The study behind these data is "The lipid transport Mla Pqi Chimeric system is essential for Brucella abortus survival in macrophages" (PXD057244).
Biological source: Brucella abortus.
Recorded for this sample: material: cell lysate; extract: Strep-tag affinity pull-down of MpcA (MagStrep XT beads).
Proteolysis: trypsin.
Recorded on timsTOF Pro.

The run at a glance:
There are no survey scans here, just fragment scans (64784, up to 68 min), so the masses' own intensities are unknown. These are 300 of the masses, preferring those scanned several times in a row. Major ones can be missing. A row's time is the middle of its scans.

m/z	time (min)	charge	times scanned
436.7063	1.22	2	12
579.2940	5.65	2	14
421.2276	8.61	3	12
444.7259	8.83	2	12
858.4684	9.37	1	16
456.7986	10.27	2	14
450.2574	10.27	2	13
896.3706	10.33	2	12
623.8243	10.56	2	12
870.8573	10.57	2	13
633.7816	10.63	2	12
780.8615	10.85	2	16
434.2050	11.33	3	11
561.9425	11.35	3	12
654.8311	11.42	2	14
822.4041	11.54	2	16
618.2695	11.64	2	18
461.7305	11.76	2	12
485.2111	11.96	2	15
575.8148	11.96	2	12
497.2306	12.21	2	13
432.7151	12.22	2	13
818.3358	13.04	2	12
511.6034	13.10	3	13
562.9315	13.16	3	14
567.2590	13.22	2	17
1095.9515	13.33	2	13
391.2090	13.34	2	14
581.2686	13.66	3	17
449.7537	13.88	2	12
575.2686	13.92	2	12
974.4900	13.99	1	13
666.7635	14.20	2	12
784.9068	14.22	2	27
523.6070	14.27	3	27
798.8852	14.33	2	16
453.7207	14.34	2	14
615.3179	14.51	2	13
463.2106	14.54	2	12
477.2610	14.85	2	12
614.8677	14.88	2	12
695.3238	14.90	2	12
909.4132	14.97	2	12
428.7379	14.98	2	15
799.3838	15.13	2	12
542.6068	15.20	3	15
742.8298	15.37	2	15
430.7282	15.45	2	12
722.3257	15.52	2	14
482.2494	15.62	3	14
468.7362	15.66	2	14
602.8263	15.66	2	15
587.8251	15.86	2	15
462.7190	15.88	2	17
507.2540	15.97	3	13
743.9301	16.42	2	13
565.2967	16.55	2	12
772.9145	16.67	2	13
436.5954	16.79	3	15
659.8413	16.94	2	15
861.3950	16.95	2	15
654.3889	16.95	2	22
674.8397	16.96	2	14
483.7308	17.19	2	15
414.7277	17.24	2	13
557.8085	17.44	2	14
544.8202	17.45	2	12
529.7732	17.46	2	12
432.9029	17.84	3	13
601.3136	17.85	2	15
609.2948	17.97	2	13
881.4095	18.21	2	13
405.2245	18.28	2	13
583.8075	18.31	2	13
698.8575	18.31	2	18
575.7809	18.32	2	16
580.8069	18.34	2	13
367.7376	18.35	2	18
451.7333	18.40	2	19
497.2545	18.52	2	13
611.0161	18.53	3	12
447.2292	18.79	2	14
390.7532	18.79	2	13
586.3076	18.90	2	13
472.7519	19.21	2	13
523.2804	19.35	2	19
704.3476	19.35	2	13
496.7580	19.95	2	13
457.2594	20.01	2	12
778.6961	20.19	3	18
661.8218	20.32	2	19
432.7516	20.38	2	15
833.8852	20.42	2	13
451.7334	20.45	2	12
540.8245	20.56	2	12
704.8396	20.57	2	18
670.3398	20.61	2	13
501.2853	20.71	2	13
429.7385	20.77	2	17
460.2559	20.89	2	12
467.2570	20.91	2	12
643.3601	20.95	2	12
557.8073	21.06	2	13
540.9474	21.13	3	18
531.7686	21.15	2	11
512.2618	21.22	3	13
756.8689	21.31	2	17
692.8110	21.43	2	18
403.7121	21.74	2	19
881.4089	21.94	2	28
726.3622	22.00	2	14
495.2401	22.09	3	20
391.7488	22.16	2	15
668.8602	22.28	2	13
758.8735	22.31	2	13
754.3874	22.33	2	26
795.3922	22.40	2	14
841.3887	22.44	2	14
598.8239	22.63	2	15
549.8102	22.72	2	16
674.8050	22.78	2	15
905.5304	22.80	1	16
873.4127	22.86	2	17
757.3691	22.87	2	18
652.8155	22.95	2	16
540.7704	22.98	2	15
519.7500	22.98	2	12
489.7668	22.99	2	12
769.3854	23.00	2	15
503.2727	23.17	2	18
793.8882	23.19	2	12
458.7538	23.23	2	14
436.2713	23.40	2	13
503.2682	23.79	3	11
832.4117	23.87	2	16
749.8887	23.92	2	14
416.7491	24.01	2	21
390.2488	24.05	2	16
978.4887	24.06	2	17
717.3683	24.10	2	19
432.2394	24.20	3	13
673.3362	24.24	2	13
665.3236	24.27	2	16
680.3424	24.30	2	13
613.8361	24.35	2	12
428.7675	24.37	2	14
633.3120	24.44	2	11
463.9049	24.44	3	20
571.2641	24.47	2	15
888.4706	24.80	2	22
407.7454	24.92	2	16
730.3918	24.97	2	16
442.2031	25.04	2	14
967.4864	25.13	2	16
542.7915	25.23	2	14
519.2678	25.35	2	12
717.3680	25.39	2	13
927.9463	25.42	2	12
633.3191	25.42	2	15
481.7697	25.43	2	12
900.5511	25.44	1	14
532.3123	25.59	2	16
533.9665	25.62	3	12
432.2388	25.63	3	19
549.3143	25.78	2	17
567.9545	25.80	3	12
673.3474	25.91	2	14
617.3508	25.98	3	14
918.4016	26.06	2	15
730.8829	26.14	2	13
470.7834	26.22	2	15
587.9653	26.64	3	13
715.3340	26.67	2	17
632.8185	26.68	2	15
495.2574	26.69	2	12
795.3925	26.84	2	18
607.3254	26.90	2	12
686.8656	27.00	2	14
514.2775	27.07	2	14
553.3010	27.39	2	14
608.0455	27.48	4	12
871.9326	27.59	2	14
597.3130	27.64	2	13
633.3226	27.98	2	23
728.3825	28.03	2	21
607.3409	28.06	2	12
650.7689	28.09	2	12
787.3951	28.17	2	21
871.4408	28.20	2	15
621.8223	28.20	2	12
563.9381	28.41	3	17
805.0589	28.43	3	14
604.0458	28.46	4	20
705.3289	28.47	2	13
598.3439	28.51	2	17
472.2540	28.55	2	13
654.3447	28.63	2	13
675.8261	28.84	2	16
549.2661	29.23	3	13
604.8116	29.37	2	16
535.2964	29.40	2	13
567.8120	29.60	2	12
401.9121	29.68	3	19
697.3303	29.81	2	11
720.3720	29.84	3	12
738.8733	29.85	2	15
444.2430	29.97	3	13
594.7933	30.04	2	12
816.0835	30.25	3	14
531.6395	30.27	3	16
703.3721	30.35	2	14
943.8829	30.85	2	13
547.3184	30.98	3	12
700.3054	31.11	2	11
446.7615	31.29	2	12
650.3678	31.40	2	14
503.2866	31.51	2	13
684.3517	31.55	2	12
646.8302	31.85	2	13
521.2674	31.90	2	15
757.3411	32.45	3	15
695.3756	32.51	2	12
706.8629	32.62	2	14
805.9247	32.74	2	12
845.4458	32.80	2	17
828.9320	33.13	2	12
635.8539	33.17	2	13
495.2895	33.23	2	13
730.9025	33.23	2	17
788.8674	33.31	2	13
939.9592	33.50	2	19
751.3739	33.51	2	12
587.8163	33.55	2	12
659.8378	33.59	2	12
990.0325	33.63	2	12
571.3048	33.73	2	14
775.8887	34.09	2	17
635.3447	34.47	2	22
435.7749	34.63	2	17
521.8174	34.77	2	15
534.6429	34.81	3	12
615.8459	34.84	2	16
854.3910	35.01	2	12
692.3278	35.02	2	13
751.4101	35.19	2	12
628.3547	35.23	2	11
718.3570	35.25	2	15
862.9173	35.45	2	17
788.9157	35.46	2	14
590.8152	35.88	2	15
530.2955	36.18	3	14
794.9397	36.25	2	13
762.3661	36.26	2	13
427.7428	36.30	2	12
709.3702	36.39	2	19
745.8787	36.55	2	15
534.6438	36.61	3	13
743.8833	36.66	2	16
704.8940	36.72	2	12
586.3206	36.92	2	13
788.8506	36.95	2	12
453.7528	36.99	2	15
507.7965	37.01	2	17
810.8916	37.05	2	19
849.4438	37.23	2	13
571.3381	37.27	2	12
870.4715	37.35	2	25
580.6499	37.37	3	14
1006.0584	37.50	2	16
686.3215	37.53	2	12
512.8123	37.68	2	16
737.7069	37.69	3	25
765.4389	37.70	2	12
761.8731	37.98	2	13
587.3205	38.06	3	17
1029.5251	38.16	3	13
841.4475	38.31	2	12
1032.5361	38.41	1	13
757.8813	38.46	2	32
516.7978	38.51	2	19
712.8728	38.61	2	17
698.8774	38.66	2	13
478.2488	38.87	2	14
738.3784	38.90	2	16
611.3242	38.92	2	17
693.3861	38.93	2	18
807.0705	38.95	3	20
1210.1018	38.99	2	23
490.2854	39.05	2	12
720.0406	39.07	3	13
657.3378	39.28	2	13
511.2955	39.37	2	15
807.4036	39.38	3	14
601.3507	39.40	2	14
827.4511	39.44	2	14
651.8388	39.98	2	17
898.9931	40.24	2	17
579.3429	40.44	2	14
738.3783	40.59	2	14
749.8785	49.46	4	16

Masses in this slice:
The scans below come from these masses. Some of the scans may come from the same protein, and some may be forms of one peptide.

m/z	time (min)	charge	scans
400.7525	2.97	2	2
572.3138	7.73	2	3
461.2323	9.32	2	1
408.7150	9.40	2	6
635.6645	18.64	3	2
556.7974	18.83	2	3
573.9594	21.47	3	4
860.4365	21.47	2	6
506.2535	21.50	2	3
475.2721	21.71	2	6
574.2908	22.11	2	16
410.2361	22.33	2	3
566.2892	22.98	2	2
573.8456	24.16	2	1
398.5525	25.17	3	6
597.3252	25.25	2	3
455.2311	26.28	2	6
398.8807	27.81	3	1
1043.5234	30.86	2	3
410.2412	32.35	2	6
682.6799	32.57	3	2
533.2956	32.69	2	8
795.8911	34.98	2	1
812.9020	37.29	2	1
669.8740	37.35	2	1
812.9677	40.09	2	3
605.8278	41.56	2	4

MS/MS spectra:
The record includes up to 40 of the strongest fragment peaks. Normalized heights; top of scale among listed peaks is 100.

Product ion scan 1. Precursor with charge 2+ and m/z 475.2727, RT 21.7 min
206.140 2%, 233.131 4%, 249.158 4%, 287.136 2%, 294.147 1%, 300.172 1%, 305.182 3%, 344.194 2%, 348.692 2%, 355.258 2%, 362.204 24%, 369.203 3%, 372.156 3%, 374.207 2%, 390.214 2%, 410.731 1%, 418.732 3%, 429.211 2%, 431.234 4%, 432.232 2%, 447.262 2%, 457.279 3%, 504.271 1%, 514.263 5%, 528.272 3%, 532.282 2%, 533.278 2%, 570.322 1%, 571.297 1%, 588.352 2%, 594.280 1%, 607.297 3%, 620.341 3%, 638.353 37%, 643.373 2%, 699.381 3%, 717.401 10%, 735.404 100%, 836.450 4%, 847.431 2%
Peptide call: ITPYIGTGK
Posterior probability: 0.99
Ion assignments:
735.404  y7
638.353  y6
362.204  y4
836.450  y8
418.732  y8++
620.341  y6-H2O
305.182  y3
457.279  y5-H2O
374.207  internal PYI
344.194  y4-H2O

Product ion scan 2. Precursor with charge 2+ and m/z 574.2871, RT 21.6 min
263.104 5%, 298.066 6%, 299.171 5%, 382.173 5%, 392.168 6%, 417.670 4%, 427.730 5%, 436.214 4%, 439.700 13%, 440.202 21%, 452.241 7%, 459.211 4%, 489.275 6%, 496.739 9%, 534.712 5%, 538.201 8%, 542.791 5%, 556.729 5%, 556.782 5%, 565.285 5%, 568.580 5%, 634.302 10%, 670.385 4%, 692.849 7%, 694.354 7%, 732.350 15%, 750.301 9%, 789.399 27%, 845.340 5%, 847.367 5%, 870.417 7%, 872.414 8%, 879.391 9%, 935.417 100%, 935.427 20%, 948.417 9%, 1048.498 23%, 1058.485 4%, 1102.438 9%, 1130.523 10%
Peptide call: VLGPM(ox)DGEVSK
Posterior probability: 0.90
Ion assignments:
935.417  y9
1048.498  y10
439.700  y8++
634.302  y6
382.173  y7-H2O++
565.285  precursor-H2O++
459.211  y9-H2O++

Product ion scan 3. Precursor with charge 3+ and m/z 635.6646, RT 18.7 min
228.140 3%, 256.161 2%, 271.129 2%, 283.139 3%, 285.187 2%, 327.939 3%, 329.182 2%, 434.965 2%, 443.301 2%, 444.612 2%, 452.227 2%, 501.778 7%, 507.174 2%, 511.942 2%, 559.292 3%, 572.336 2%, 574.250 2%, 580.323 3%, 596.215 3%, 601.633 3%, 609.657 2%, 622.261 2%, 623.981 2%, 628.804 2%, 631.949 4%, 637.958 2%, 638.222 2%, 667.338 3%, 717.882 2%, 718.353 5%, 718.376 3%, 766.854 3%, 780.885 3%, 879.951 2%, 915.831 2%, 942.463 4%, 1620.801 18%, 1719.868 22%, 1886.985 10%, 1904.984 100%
Peptide call: GKVSVTSEDGKVEEIEAK
Posterior probability: 0.90
Ion assignments:
1904.984  precursor
1719.868  y16
1620.801  y15
501.778  y9++
718.353  y6
942.463  b10-H2O
559.292  y10++
667.338  y12++
329.182  y3-H2O
452.227  b9++
572.336  b6
879.951  b17++
285.187  b3

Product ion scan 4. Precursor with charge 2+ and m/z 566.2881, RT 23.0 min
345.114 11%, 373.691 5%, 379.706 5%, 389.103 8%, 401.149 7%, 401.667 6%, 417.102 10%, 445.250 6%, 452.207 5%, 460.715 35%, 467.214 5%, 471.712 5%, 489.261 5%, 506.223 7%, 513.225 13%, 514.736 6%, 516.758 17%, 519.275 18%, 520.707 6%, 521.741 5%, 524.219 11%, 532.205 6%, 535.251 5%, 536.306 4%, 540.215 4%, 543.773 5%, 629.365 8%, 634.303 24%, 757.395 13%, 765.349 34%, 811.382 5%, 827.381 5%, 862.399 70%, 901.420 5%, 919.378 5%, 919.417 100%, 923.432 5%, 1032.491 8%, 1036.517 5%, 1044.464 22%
Compared with scan 2, the neutral mass is about 16.00 Da lighter. Recurring here: that scan's y6. Shifted by that mass: that scan's y9 to 919.417, y10 to 1032.491.
Peptide call: VLGPMDGEVSK
Posterior probability: 0.99
Ion assignments:
919.417  y9
862.399  y8
765.349  y7
634.303  y6
519.275  y5
516.758  y10++
1032.491  y10
401.149  internal GPMD
901.420  y9-H2O

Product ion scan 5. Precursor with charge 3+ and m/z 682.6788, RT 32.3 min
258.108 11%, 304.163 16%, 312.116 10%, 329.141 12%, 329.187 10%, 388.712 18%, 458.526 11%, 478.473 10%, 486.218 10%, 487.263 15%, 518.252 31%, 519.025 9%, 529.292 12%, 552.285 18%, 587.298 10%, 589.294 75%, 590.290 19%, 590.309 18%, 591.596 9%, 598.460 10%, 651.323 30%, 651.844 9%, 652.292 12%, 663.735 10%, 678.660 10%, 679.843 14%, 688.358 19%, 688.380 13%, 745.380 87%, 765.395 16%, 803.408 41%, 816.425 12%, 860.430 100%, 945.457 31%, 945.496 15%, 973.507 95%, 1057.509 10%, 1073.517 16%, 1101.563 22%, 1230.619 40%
Peptide call: RPYTDGLGLQEAGVAVDER
Posterior probability: 0.99
Ion assignments:
860.430  b8
973.507  b9
745.380  y7
589.294  y5
803.408  b7
1230.619  b11
518.252  y4
945.457  y9
651.323  b12++
1101.563  b10
688.358  y6
304.163  y2
1073.517  y10
487.263  b9++
679.843  b13++
816.425  y8
258.108  internal QE

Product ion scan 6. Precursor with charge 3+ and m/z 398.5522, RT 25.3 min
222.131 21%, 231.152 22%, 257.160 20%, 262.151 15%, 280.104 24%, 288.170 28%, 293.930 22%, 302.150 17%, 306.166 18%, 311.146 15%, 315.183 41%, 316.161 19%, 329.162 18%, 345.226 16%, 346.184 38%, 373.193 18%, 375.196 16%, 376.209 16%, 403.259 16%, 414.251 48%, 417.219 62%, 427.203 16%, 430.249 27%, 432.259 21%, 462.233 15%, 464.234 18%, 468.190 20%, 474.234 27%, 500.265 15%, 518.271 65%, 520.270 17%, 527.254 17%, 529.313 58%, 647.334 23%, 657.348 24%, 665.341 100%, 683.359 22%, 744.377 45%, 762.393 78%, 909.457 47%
Peptide call: VGKFPFTANGR
Posterior probability: 0.99
Ion assignments:
665.341  y6
762.393  y7
518.271  y5
417.219  y4
529.313  b5
414.251  b4-H2O
909.457  y8
744.377  y7-H2O
346.184  y3
647.334  y6-H2O
432.259  b4
329.162  y3-NH3
500.265  y5-H2O

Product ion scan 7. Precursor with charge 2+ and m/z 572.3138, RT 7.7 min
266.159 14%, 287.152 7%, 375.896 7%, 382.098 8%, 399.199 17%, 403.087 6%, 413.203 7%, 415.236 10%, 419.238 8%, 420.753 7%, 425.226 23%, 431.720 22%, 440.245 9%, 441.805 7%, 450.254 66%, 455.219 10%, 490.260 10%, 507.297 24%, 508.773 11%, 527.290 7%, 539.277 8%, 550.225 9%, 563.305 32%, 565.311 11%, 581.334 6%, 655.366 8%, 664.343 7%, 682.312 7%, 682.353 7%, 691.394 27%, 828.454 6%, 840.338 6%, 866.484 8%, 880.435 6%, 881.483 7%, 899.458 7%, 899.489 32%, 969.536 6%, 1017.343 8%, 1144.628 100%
Peptide call: MLAHKDTTVK
Posterior probability: 0.99
Ion assignments:
450.254  y8++
899.489  y8
563.305  y5
691.394  y6
399.199  b7++
490.260  b9-H2O++
881.483  y8-H2O
828.454  y7
581.334  b5
880.435  b8-H2O

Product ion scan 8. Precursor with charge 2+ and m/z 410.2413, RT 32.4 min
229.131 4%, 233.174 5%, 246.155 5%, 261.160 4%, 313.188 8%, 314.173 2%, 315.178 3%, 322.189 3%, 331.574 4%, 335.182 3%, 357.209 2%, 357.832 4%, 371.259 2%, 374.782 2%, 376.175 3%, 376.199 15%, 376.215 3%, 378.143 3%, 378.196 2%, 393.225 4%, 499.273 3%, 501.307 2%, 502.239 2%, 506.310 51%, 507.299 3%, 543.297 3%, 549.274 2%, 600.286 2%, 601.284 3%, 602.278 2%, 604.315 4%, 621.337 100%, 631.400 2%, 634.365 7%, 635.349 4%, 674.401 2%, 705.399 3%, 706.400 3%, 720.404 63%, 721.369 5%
Peptide call: VVDIFAR
Posterior probability: 0.99
Ion assignments:
621.337  y5
720.404  y6
506.310  y4
376.199  y3-NH3
246.155  y2
229.131  y2-NH3
393.225  y3
261.160  internal IF
604.315  y5-NH3
314.173  b3

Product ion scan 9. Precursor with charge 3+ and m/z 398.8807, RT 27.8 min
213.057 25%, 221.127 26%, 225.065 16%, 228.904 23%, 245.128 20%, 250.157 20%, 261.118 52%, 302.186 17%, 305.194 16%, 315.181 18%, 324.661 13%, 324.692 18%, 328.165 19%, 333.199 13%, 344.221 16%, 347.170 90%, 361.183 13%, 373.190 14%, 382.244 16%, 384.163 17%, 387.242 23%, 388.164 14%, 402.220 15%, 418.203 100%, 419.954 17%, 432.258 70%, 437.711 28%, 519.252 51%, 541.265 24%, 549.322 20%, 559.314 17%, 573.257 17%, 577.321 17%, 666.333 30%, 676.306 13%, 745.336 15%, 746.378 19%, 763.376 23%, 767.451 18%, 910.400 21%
Against scan 6, this peptide measures about 0.99 Da heavier. Recurring here: that scan's b4. Moved by the same mass: scan 6's y3 to 347.170, y4 to 418.203, y5 to 519.252, y6 to 666.333, y7 to 763.376.
Peptide call: VGKFPFTAN(deam)GR
Posterior probability: 0.90
Ion assignments:
418.203  y4
347.170  y3
432.258  b4
519.252  y5
666.333  y6
763.376  y7
373.190  y7-H2O++
324.661  y6-H2O++

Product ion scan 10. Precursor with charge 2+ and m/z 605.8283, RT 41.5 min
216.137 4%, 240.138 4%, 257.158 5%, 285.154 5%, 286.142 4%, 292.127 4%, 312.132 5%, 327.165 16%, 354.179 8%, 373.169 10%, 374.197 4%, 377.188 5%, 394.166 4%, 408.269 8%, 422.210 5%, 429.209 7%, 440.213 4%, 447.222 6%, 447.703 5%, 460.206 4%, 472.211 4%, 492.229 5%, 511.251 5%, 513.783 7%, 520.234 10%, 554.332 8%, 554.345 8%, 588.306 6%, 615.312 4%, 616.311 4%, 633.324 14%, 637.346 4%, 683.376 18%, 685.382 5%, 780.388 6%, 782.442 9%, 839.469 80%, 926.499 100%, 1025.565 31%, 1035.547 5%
Peptide call: ANVSGVEFLFK
Posterior probability: 0.99
Ion assignments:
926.499  y8
839.469  y7
1025.565  y9
683.376  y5
373.169  internal SGVE
782.442  y6
554.332  y4
354.179  b4-H2O
429.209  b5
511.251  b6-NH3
285.154  b3
257.158  a3
286.142  internal GVE

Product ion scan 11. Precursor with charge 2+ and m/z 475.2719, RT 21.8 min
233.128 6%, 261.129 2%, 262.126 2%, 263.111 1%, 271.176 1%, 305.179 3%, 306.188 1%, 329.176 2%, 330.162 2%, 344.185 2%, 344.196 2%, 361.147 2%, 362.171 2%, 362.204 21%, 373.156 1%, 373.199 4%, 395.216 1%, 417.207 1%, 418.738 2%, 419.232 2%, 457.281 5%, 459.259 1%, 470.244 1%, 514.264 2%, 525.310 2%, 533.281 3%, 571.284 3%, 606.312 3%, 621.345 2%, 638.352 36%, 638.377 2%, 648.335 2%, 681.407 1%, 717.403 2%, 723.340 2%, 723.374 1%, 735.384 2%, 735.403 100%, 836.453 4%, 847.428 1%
Same precursor as scan 1 and at about the same time. Shared peaks include that scan's y3, y4, y6, y7 and y8.
Peptide call: ITPYIGTGK
Posterior probability: 0.99
Ion assignments:
735.403  y7
638.352  y6
362.204  y4
457.281  y5-H2O
836.453  y8
305.179  y3
344.196  y4-H2O
362.171  internal TPY

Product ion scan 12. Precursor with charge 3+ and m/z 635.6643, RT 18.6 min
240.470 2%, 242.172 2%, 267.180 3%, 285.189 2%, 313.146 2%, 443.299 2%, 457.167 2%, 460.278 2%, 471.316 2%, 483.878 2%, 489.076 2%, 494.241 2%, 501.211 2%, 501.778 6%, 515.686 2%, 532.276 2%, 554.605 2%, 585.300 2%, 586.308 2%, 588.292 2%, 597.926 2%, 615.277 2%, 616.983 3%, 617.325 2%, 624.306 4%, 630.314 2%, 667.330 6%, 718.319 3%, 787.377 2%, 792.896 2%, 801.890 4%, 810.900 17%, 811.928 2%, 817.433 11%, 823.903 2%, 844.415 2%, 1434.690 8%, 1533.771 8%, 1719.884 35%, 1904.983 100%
Same precursor as scan 3 and at about the same time. Shared peaks include scan 3's b3, y9++, y12++ and y16.
Peptide call: GKVSVTSEDGKVEEIEAK
Posterior probability: 0.99
Ion assignments:
1904.983  precursor
1719.884  y16
810.900  y15++
817.433  y7
1533.771  y14
1434.690  y13
667.330  y12++
501.778  y9++
801.890  y15-H2O++
267.180  b3-H2O
285.189  b3
460.278  y4
585.300  b12-H2O++
844.415  b16++

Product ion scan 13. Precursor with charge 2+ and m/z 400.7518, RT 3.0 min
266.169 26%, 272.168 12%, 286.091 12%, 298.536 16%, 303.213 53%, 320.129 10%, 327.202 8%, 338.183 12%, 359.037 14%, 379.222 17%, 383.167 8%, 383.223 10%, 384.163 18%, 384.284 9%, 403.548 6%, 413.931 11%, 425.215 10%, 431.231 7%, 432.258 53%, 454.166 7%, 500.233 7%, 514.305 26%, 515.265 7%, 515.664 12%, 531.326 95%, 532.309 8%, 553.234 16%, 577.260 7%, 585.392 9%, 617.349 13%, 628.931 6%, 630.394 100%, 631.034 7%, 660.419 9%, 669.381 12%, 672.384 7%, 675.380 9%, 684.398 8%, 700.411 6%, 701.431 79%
Peptide call: VAVVEKR
Posterior probability: 0.99
Ion assignments:
630.394  y5
531.326  y4
701.431  y6
432.258  y3
303.213  y2
266.169  y4++
514.305  y4-NH3
684.398  y6-NH3

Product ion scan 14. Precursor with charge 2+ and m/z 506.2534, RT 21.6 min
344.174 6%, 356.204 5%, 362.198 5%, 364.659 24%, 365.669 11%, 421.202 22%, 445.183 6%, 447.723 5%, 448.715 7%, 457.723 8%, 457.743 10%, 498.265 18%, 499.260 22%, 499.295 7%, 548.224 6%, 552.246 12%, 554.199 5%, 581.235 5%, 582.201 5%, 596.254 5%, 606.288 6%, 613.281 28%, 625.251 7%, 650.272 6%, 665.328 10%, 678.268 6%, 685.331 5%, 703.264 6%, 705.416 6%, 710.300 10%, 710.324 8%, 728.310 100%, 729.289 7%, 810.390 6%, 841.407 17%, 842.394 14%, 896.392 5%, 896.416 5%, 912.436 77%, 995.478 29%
Peptide call: VAIDDHWR
Posterior probability: 0.99
Ion assignments:
728.310  y5
912.436  y7
613.281  y4
364.659  y5++
421.202  y6++
498.265  y3
841.407  y6
710.300  y5-H2O
344.174  y2-NH3
554.199  internal DDHW
596.254  y4-NH3
447.723  y7-H2O++

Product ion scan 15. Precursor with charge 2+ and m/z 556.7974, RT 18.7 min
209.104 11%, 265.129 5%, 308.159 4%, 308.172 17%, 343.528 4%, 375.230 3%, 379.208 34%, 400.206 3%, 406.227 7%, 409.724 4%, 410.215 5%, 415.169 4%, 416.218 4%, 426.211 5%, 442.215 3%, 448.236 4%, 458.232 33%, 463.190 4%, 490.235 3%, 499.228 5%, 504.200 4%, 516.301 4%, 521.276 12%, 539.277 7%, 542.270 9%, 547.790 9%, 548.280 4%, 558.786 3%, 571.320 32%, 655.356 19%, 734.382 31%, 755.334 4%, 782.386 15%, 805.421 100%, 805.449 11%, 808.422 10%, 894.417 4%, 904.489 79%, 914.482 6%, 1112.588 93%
Peptide call: AHVAYLPEGR
Posterior probability: 0.99
Ion assignments:
805.421  y7
1112.588  precursor
904.489  y8
379.208  b4
458.232  y4
571.320  y5
734.382  y6
655.356  b6
308.172  b3
521.276  y9++
209.104  b2
547.790  precursor-H2O++
542.270  b5
548.280  precursor-NH3++

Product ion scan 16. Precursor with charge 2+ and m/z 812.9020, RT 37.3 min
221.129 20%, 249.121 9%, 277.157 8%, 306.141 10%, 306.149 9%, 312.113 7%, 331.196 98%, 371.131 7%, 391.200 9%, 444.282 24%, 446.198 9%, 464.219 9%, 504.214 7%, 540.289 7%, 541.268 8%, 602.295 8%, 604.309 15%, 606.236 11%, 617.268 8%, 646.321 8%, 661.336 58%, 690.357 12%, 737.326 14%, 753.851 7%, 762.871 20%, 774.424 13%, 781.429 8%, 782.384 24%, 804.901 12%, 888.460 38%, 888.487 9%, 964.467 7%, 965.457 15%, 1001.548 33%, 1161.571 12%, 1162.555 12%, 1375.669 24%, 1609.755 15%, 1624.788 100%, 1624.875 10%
Peptide call: TFGGTC(cam)LNIGC(cam)IPSK
Posterior probability: 0.90
Ion assignments:
1624.788  precursor
331.196  y3
661.336  y6
888.460  y8
1001.548  y9
444.282  y4
221.129  a2
604.309  y5
737.326  b7
774.424  y7
1161.571  y10
606.236  b6-H2O
306.141  b3
446.198  b5-H2O
249.121  b2
464.219  b5
964.467  b9
753.851  y14-NH3++

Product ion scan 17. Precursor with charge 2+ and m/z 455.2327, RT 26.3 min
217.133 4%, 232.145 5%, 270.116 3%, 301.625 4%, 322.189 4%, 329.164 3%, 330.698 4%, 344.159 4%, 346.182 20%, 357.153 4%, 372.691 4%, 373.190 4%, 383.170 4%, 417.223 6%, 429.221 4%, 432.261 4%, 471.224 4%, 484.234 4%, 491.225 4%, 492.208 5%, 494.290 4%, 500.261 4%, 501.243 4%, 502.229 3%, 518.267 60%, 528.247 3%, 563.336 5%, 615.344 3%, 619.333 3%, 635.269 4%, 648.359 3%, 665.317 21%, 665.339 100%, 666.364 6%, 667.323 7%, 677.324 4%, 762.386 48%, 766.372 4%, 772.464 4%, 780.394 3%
Against scan 6, this peptide measures about 284.18 Da lighter. Shared peaks include scan 6's y3, y4, y5, y6 and y7.
Peptide call: FPFTANGR
Posterior probability: 0.99
Ion assignments:
665.339  y6
518.267  y5
762.386  y7
346.182  y3
417.223  y4
232.145  y2
500.261  y5-H2O
373.190  y7-NH3++
217.133  a2
501.243  y5-NH3
372.691  y7-H2O++
344.159  internal TANG

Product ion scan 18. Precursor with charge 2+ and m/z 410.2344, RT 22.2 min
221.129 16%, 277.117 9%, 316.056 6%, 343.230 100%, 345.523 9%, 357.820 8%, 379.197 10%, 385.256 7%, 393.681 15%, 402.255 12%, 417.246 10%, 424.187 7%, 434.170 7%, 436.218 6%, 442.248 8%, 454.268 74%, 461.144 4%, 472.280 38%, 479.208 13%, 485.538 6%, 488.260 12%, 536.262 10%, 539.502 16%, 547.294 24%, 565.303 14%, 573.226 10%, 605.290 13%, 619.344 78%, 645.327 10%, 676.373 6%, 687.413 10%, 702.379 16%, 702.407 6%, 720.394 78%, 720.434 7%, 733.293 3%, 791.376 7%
Peptide call: VTFEPVK
Posterior probability: 0.99
Ion assignments:
343.230  y3
720.394  y6
619.344  y5
454.268  y4-H2O
472.280  y4
702.379  y6-H2O
277.117  internal FE

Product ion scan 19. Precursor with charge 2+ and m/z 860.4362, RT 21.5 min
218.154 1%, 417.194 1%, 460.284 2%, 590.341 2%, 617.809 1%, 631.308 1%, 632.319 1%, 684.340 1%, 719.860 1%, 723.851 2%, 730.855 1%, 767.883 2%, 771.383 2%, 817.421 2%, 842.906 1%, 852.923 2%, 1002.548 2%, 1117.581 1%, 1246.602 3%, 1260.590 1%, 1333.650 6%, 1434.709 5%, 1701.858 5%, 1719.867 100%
Against scan 12, the neutral mass is about 185.11 Da lighter. The peaks in common include scan 12's y4, y7 and y13.
Peptide call: VSVTSEDGKVEEIEAK
Posterior probability: 0.99
Ion assignments:
1719.867  precursor
1333.650  y12
1434.709  y13
1246.602  y11
1002.548  y9
460.284  y4
817.421  y7
1117.581  y10
218.154  y2
1260.590  b12

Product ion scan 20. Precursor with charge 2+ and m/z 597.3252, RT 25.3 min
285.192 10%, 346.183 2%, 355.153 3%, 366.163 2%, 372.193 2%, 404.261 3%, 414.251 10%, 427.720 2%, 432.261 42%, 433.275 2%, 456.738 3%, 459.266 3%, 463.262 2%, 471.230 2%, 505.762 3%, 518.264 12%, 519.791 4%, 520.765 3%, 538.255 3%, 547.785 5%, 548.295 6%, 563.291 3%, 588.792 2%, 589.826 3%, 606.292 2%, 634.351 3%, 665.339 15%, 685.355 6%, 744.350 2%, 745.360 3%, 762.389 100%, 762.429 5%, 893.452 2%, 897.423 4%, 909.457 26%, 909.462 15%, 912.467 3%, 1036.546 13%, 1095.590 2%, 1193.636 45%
Same neutral mass as scan 6, at another charge and at about the same time. Shared peaks include scan 6's b4, y3, y5, y6, y7 and y8.
Peptide call: VGKFPFTANGR
Posterior probability: 0.99
Ion assignments:
762.389  y7
1193.636  precursor
432.261  b4
909.457  y8
665.339  y6
518.264  y5
285.192  b3
414.251  b4-H2O
547.785  y10++
745.360  y7-NH3
346.183  y3

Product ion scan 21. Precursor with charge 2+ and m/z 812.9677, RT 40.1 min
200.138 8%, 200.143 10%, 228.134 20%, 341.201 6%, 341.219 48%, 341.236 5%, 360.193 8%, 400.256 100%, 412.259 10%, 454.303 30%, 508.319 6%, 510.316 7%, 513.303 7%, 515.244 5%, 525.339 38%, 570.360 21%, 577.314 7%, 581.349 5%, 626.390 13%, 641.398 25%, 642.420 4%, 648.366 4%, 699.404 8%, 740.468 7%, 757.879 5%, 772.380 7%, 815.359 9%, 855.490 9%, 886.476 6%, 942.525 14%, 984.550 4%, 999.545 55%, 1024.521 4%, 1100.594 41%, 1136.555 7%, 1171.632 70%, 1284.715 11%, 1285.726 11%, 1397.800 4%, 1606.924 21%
Peptide call: NIIIATGSDVAGIPGVK
Posterior probability: 0.99
Ion assignments:
400.256  y4
1171.632  y13
999.545  y11
341.219  b3
1100.594  y12
525.339  b5
454.303  b4
641.398  y7
570.360  y6
228.134  b2
942.525  y10
626.390  b6
1285.726  y14 isotope
1284.715  y14
855.490  y9
699.404  y15++
200.138  a2
740.468  y8
577.314  y13-H2O++
508.319  b5-NH3
1397.800  y15

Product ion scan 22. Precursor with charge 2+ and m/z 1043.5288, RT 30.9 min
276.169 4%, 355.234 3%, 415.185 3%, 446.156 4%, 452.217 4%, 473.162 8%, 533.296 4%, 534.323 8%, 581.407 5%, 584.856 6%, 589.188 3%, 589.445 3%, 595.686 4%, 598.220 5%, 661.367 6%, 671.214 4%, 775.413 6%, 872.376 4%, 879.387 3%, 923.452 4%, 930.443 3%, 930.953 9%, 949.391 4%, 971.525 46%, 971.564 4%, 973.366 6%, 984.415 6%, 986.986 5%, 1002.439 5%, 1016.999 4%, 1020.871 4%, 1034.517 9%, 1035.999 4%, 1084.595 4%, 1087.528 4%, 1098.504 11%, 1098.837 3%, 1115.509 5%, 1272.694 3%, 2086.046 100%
Peptide call: ILQDNDDTSLPVNQASVTR
Posterior probability: 0.99
Ion assignments:
2086.046  precursor
971.525  y9
1098.504  b10-NH3
1034.517  precursor-H2O++
473.162  internal QDND
984.415  b9-H2O
661.367  y6
775.413  y7
1002.439  b9
986.986  y18++
1115.509  b10
1084.595  y10
276.169  y2
533.296  y5
446.156  internal NDDT
1087.528  a10
1272.694  y12
930.443  y17++
355.234  b3

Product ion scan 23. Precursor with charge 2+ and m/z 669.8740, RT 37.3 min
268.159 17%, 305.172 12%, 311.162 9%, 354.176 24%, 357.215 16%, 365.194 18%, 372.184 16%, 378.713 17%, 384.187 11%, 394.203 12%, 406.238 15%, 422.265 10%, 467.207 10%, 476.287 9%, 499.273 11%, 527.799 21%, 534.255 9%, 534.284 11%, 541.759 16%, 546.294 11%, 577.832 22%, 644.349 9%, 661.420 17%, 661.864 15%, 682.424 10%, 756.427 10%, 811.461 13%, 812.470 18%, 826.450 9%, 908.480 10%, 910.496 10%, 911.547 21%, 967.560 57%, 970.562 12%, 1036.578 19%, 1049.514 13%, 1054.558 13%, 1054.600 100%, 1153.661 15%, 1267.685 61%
Against scan 10, this peptide measures about 128.09 Da heavier. Shifted by that mass: that scan's y4 to 682.424 (y5 here), y5 to 811.461 (y6 here), y7 to 967.560 (y8 here), y8 to 1054.600 (y9 here), y9 to 1153.661 (y10 here).
Peptide call: ANVSGVEFLFKK
Posterior probability: 0.99
Ion assignments:
1054.600  y9
1267.685  y11
967.560  y8
354.176  b4-H2O
527.799  y9++
1036.578  y9-H2O
372.184  b4
406.238  y6++
1153.661  y10
811.461  y6
682.424  y5

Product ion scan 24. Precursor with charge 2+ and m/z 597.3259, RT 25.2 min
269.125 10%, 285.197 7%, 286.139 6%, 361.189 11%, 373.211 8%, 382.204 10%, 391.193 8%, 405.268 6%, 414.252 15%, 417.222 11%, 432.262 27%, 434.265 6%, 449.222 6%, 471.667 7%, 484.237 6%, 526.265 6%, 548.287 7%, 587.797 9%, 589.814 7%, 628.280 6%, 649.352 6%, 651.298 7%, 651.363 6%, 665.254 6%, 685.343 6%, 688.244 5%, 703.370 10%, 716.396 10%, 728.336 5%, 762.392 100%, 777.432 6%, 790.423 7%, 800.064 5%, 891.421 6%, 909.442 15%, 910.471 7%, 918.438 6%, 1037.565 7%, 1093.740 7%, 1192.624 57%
Same precursor as scan 20 and at about the same time. Recurring here: that scan's b3, b4 and y7.
Peptide call: VGKFPFTANGR
Posterior probability: 0.90
Ion assignments:
762.392  y7
432.262  b4
414.252  b4-H2O
417.222  y4
1037.565  y9
285.197  b3
777.432  b7

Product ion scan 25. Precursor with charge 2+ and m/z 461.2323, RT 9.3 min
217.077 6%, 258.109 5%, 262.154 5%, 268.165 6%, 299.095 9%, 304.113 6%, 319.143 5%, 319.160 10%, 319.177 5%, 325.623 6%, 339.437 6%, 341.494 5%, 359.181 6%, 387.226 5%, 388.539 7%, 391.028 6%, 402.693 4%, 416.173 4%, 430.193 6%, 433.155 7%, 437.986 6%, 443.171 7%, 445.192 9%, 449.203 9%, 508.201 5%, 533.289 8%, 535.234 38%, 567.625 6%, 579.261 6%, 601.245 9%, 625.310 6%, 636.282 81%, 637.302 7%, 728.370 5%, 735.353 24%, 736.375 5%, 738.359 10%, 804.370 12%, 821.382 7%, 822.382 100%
Peptide call: VSVTSEDGK
Posterior probability: 0.99
Ion assignments:
822.382  y8
636.282  y6
535.234  y5
735.353  y7
804.370  y8-H2O
319.160  y3
433.155  internal TSED
268.165  b3-H2O
430.193  y4-H2O
387.226  b4
402.693  y8-H2O++

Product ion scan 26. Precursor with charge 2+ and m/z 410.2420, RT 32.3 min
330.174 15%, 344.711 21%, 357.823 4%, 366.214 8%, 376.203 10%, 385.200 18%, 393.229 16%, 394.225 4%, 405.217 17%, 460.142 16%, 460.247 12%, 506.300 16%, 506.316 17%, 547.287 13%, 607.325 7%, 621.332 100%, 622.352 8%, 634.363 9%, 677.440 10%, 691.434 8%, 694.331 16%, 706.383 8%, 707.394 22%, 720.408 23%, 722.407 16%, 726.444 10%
Same precursor as scan 8 and at about the same time. Shared peaks include that scan's y3, y4, y5 and y6.
Peptide call: VVDIFAR
Posterior probability: 0.98
Ion assignments:
621.332  y5
720.408  y6
506.316  y4
393.229  y3
376.203  y3-NH3

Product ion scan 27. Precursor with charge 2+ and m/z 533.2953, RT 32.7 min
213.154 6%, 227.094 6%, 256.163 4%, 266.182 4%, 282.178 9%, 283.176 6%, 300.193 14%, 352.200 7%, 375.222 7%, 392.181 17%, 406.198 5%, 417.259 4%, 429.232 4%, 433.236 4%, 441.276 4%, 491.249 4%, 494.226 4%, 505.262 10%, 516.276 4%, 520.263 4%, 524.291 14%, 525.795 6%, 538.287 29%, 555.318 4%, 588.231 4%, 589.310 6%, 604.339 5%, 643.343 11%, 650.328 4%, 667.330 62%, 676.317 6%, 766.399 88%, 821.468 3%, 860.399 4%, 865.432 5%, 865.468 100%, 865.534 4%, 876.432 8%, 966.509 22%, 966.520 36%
Peptide call: VTVVEYLDK
Posterior probability: 0.99
Ion assignments:
865.468  y7
766.399  y6
667.330  y5
538.287  y4
966.509  y8
392.181  internal VEY
300.193  b3
524.291  precursor-H2O++
282.178  b3-H2O
375.222  y3
406.198  internal EYL
433.236  y7++
429.232  internal TVVE
491.249  internal VVEY

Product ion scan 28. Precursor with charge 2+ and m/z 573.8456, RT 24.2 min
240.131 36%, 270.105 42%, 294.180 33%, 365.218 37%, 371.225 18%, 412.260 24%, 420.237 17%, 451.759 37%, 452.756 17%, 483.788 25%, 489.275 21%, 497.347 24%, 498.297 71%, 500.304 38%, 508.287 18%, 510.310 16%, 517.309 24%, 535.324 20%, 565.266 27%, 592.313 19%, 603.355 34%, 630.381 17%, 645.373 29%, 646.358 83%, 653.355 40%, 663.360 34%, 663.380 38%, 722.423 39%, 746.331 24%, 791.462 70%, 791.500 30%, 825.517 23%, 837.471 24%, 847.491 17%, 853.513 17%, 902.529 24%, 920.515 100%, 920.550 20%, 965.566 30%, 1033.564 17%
Peptide call: LLEKQGIAFK
Posterior probability: 0.99
Ion assignments:
920.515  y8
646.358  y6-NH3
791.462  y7
663.380  y6
365.218  y3
451.759  y8-H2O++
294.180  y2
517.309  y9++
825.517  a8
535.324  y5
371.225  internal LEK
853.513  b8

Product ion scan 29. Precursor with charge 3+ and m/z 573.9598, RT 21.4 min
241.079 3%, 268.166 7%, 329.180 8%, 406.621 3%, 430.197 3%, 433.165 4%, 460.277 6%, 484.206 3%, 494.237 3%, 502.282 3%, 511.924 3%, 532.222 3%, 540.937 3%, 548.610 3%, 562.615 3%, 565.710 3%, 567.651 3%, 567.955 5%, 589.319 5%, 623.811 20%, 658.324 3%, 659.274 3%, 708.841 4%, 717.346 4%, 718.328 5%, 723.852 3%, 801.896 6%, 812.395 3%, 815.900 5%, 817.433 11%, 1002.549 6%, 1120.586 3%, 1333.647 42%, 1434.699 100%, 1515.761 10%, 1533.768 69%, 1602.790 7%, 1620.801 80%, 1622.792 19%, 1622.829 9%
The same neutral mass as scan 19, at another charge and at about the same time. Recurring here: that scan's y4, y7, y9, y12 and y13.
Peptide call: VSVTSEDGKVEEIEAK
Posterior probability: 0.99
Ion assignments:
1434.699  y13
1620.801  y15
1533.768  y14
1333.647  y12
623.811  y11++
817.433  y7
1515.761  y14-H2O
329.180  y3-H2O
268.166  b3-H2O
1602.790  y15-H2O
460.277  y4
1002.549  y9
801.896  y15-H2O++
718.328  b7
589.319  y5
567.955  precursor-H2O+++
708.841  y13-H2O++
658.324  y12-H2O++
430.197  internal EDGK
540.937  y15+++
511.924  y14+++

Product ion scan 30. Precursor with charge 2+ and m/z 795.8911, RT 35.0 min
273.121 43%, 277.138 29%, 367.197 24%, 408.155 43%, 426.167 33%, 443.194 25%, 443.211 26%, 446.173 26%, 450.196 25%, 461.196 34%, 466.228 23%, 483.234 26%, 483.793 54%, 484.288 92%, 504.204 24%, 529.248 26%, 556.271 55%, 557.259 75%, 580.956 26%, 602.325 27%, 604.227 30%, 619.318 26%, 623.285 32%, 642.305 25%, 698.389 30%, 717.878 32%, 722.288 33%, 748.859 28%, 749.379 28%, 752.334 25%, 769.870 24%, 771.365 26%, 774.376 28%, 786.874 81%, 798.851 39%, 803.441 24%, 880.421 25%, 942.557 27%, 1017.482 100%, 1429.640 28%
Peptide call: QGSSTITTTFTGDFK
Posterior probability: 0.90
Ion assignments:
1017.482  y9
786.874  precursor-H2O++
557.259  b6-NH3
556.271  b6-H2O
273.121  b3
461.196  b5
443.194  b5-H2O
466.228  y4

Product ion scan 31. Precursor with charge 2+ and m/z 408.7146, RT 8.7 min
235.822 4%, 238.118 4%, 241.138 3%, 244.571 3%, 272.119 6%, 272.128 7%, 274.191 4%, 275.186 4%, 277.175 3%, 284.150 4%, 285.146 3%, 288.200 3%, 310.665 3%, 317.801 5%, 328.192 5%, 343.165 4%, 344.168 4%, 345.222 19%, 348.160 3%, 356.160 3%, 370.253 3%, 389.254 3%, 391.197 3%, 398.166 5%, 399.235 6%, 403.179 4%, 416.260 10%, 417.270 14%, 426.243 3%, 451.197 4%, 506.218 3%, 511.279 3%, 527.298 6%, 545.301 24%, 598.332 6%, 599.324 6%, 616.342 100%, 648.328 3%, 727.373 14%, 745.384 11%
Peptide call: AEAEAAVR
Posterior probability: 0.99
Ion assignments:
616.342  y6
545.301  y5
345.222  y3
727.373  y7-H2O
745.384  y7
416.260  y4
272.128  b3
598.332  y6-H2O
599.324  y6-NH3
399.235  y4-NH3
527.298  y5-H2O
328.192  y3-NH3
274.191  y2

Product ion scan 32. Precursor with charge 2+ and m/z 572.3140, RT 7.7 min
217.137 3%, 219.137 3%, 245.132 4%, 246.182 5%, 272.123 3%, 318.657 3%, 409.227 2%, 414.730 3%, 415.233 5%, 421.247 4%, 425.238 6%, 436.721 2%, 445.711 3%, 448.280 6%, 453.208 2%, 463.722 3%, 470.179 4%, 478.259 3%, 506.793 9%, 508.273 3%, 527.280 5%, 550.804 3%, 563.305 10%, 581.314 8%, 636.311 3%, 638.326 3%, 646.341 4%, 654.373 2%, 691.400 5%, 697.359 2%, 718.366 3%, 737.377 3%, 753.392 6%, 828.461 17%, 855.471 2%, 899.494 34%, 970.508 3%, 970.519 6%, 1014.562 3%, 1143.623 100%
The same precursor as scan 7 and at about the same time. Shared peaks include that scan's y5, y6, y7 and y8.
Peptide call: MLAHKDTTVK
Posterior probability: 0.99
Ion assignments:
1143.623  precursor
899.494  y8
828.461  y7
563.305  y5
506.793  y9++
448.280  y4
246.182  y2
691.400  y6
245.132  b2
217.137  a2
414.730  y7++

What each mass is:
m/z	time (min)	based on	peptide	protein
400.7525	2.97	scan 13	VAVVEKR	lpdA-2
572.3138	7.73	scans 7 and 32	MLAHKDTTVK	lpdA-2
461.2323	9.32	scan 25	VSVTSEDGK	lpdA-2
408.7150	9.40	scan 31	AEAEAAVR	folE
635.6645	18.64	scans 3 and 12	GKVSVTSEDGKVEEIEAK	lpdA-2
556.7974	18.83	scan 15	AHVAYLPEGR	folE
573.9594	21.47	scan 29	VSVTSEDGKVEEIEAK	lpdA-2
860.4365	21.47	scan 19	VSVTSEDGKVEEIEAK	lpdA-2
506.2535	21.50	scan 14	VAIDDHWR	lpdA-2
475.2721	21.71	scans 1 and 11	ITPYIGTGK	lpdA-2
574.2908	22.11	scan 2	VLGPM(ox)DGEVSK	lpdA-2
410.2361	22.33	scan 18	VTFEPVK	lpdA-2
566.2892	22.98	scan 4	VLGPMDGEVSK	lpdA-2
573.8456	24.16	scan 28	LLEKQGIAFK	lpdA-2
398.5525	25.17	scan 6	VGKFPFTANGR	lpdA-2
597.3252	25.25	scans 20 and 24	VGKFPFTANGR	lpdA-2
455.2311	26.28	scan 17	FPFTANGR	lpdA-2
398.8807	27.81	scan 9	VGKFPFTAN(deam)GR	lpdA-2
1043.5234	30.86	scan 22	ILQDNDDTSLPVNQASVTR	folE
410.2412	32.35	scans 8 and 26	VVDIFAR	folE
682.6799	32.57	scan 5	RPYTDGLGLQEAGVAVDER	lpdA-2
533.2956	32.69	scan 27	VTVVEYLDK	lpdA-2
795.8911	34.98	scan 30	QGSSTITTTFTGDFK	folE
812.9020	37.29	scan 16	TFGGTC(cam)LNIGC(cam)IPSK	lpdA-2
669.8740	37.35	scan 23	ANVSGVEFLFKK	lpdA-2
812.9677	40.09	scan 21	NIIIATGSDVAGIPGVK	lpdA-2
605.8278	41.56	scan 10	ANVSGVEFLFK	lpdA-2

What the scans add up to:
- Scans 1, 2, 3, 4, 5, 6, 7, 9, 10, 11, 12, 13, 14, 16, 17, 18, 19, 20, 21, 23, 24, 25, 27, 28, 29 and 32: 18 peptides of Dihydrolipoyl dehydrogenase (lpdA-2, Q57AY0). These scans cover residues 28-34, 36-50, 82-103, 106-114, 119-153, 200-219, 224-233, 250-256, 275-293, 296-303 and 377-387 of its 467 residues.
- Scans 8, 15, 22, 26, 30 and 31: 5 peptides of GTP cyclohydrolase 1 (folE, Q57D61). These scans cover residues 5-23, 31-38, 115-124, 134-140 and 184-198 of its 213 residues.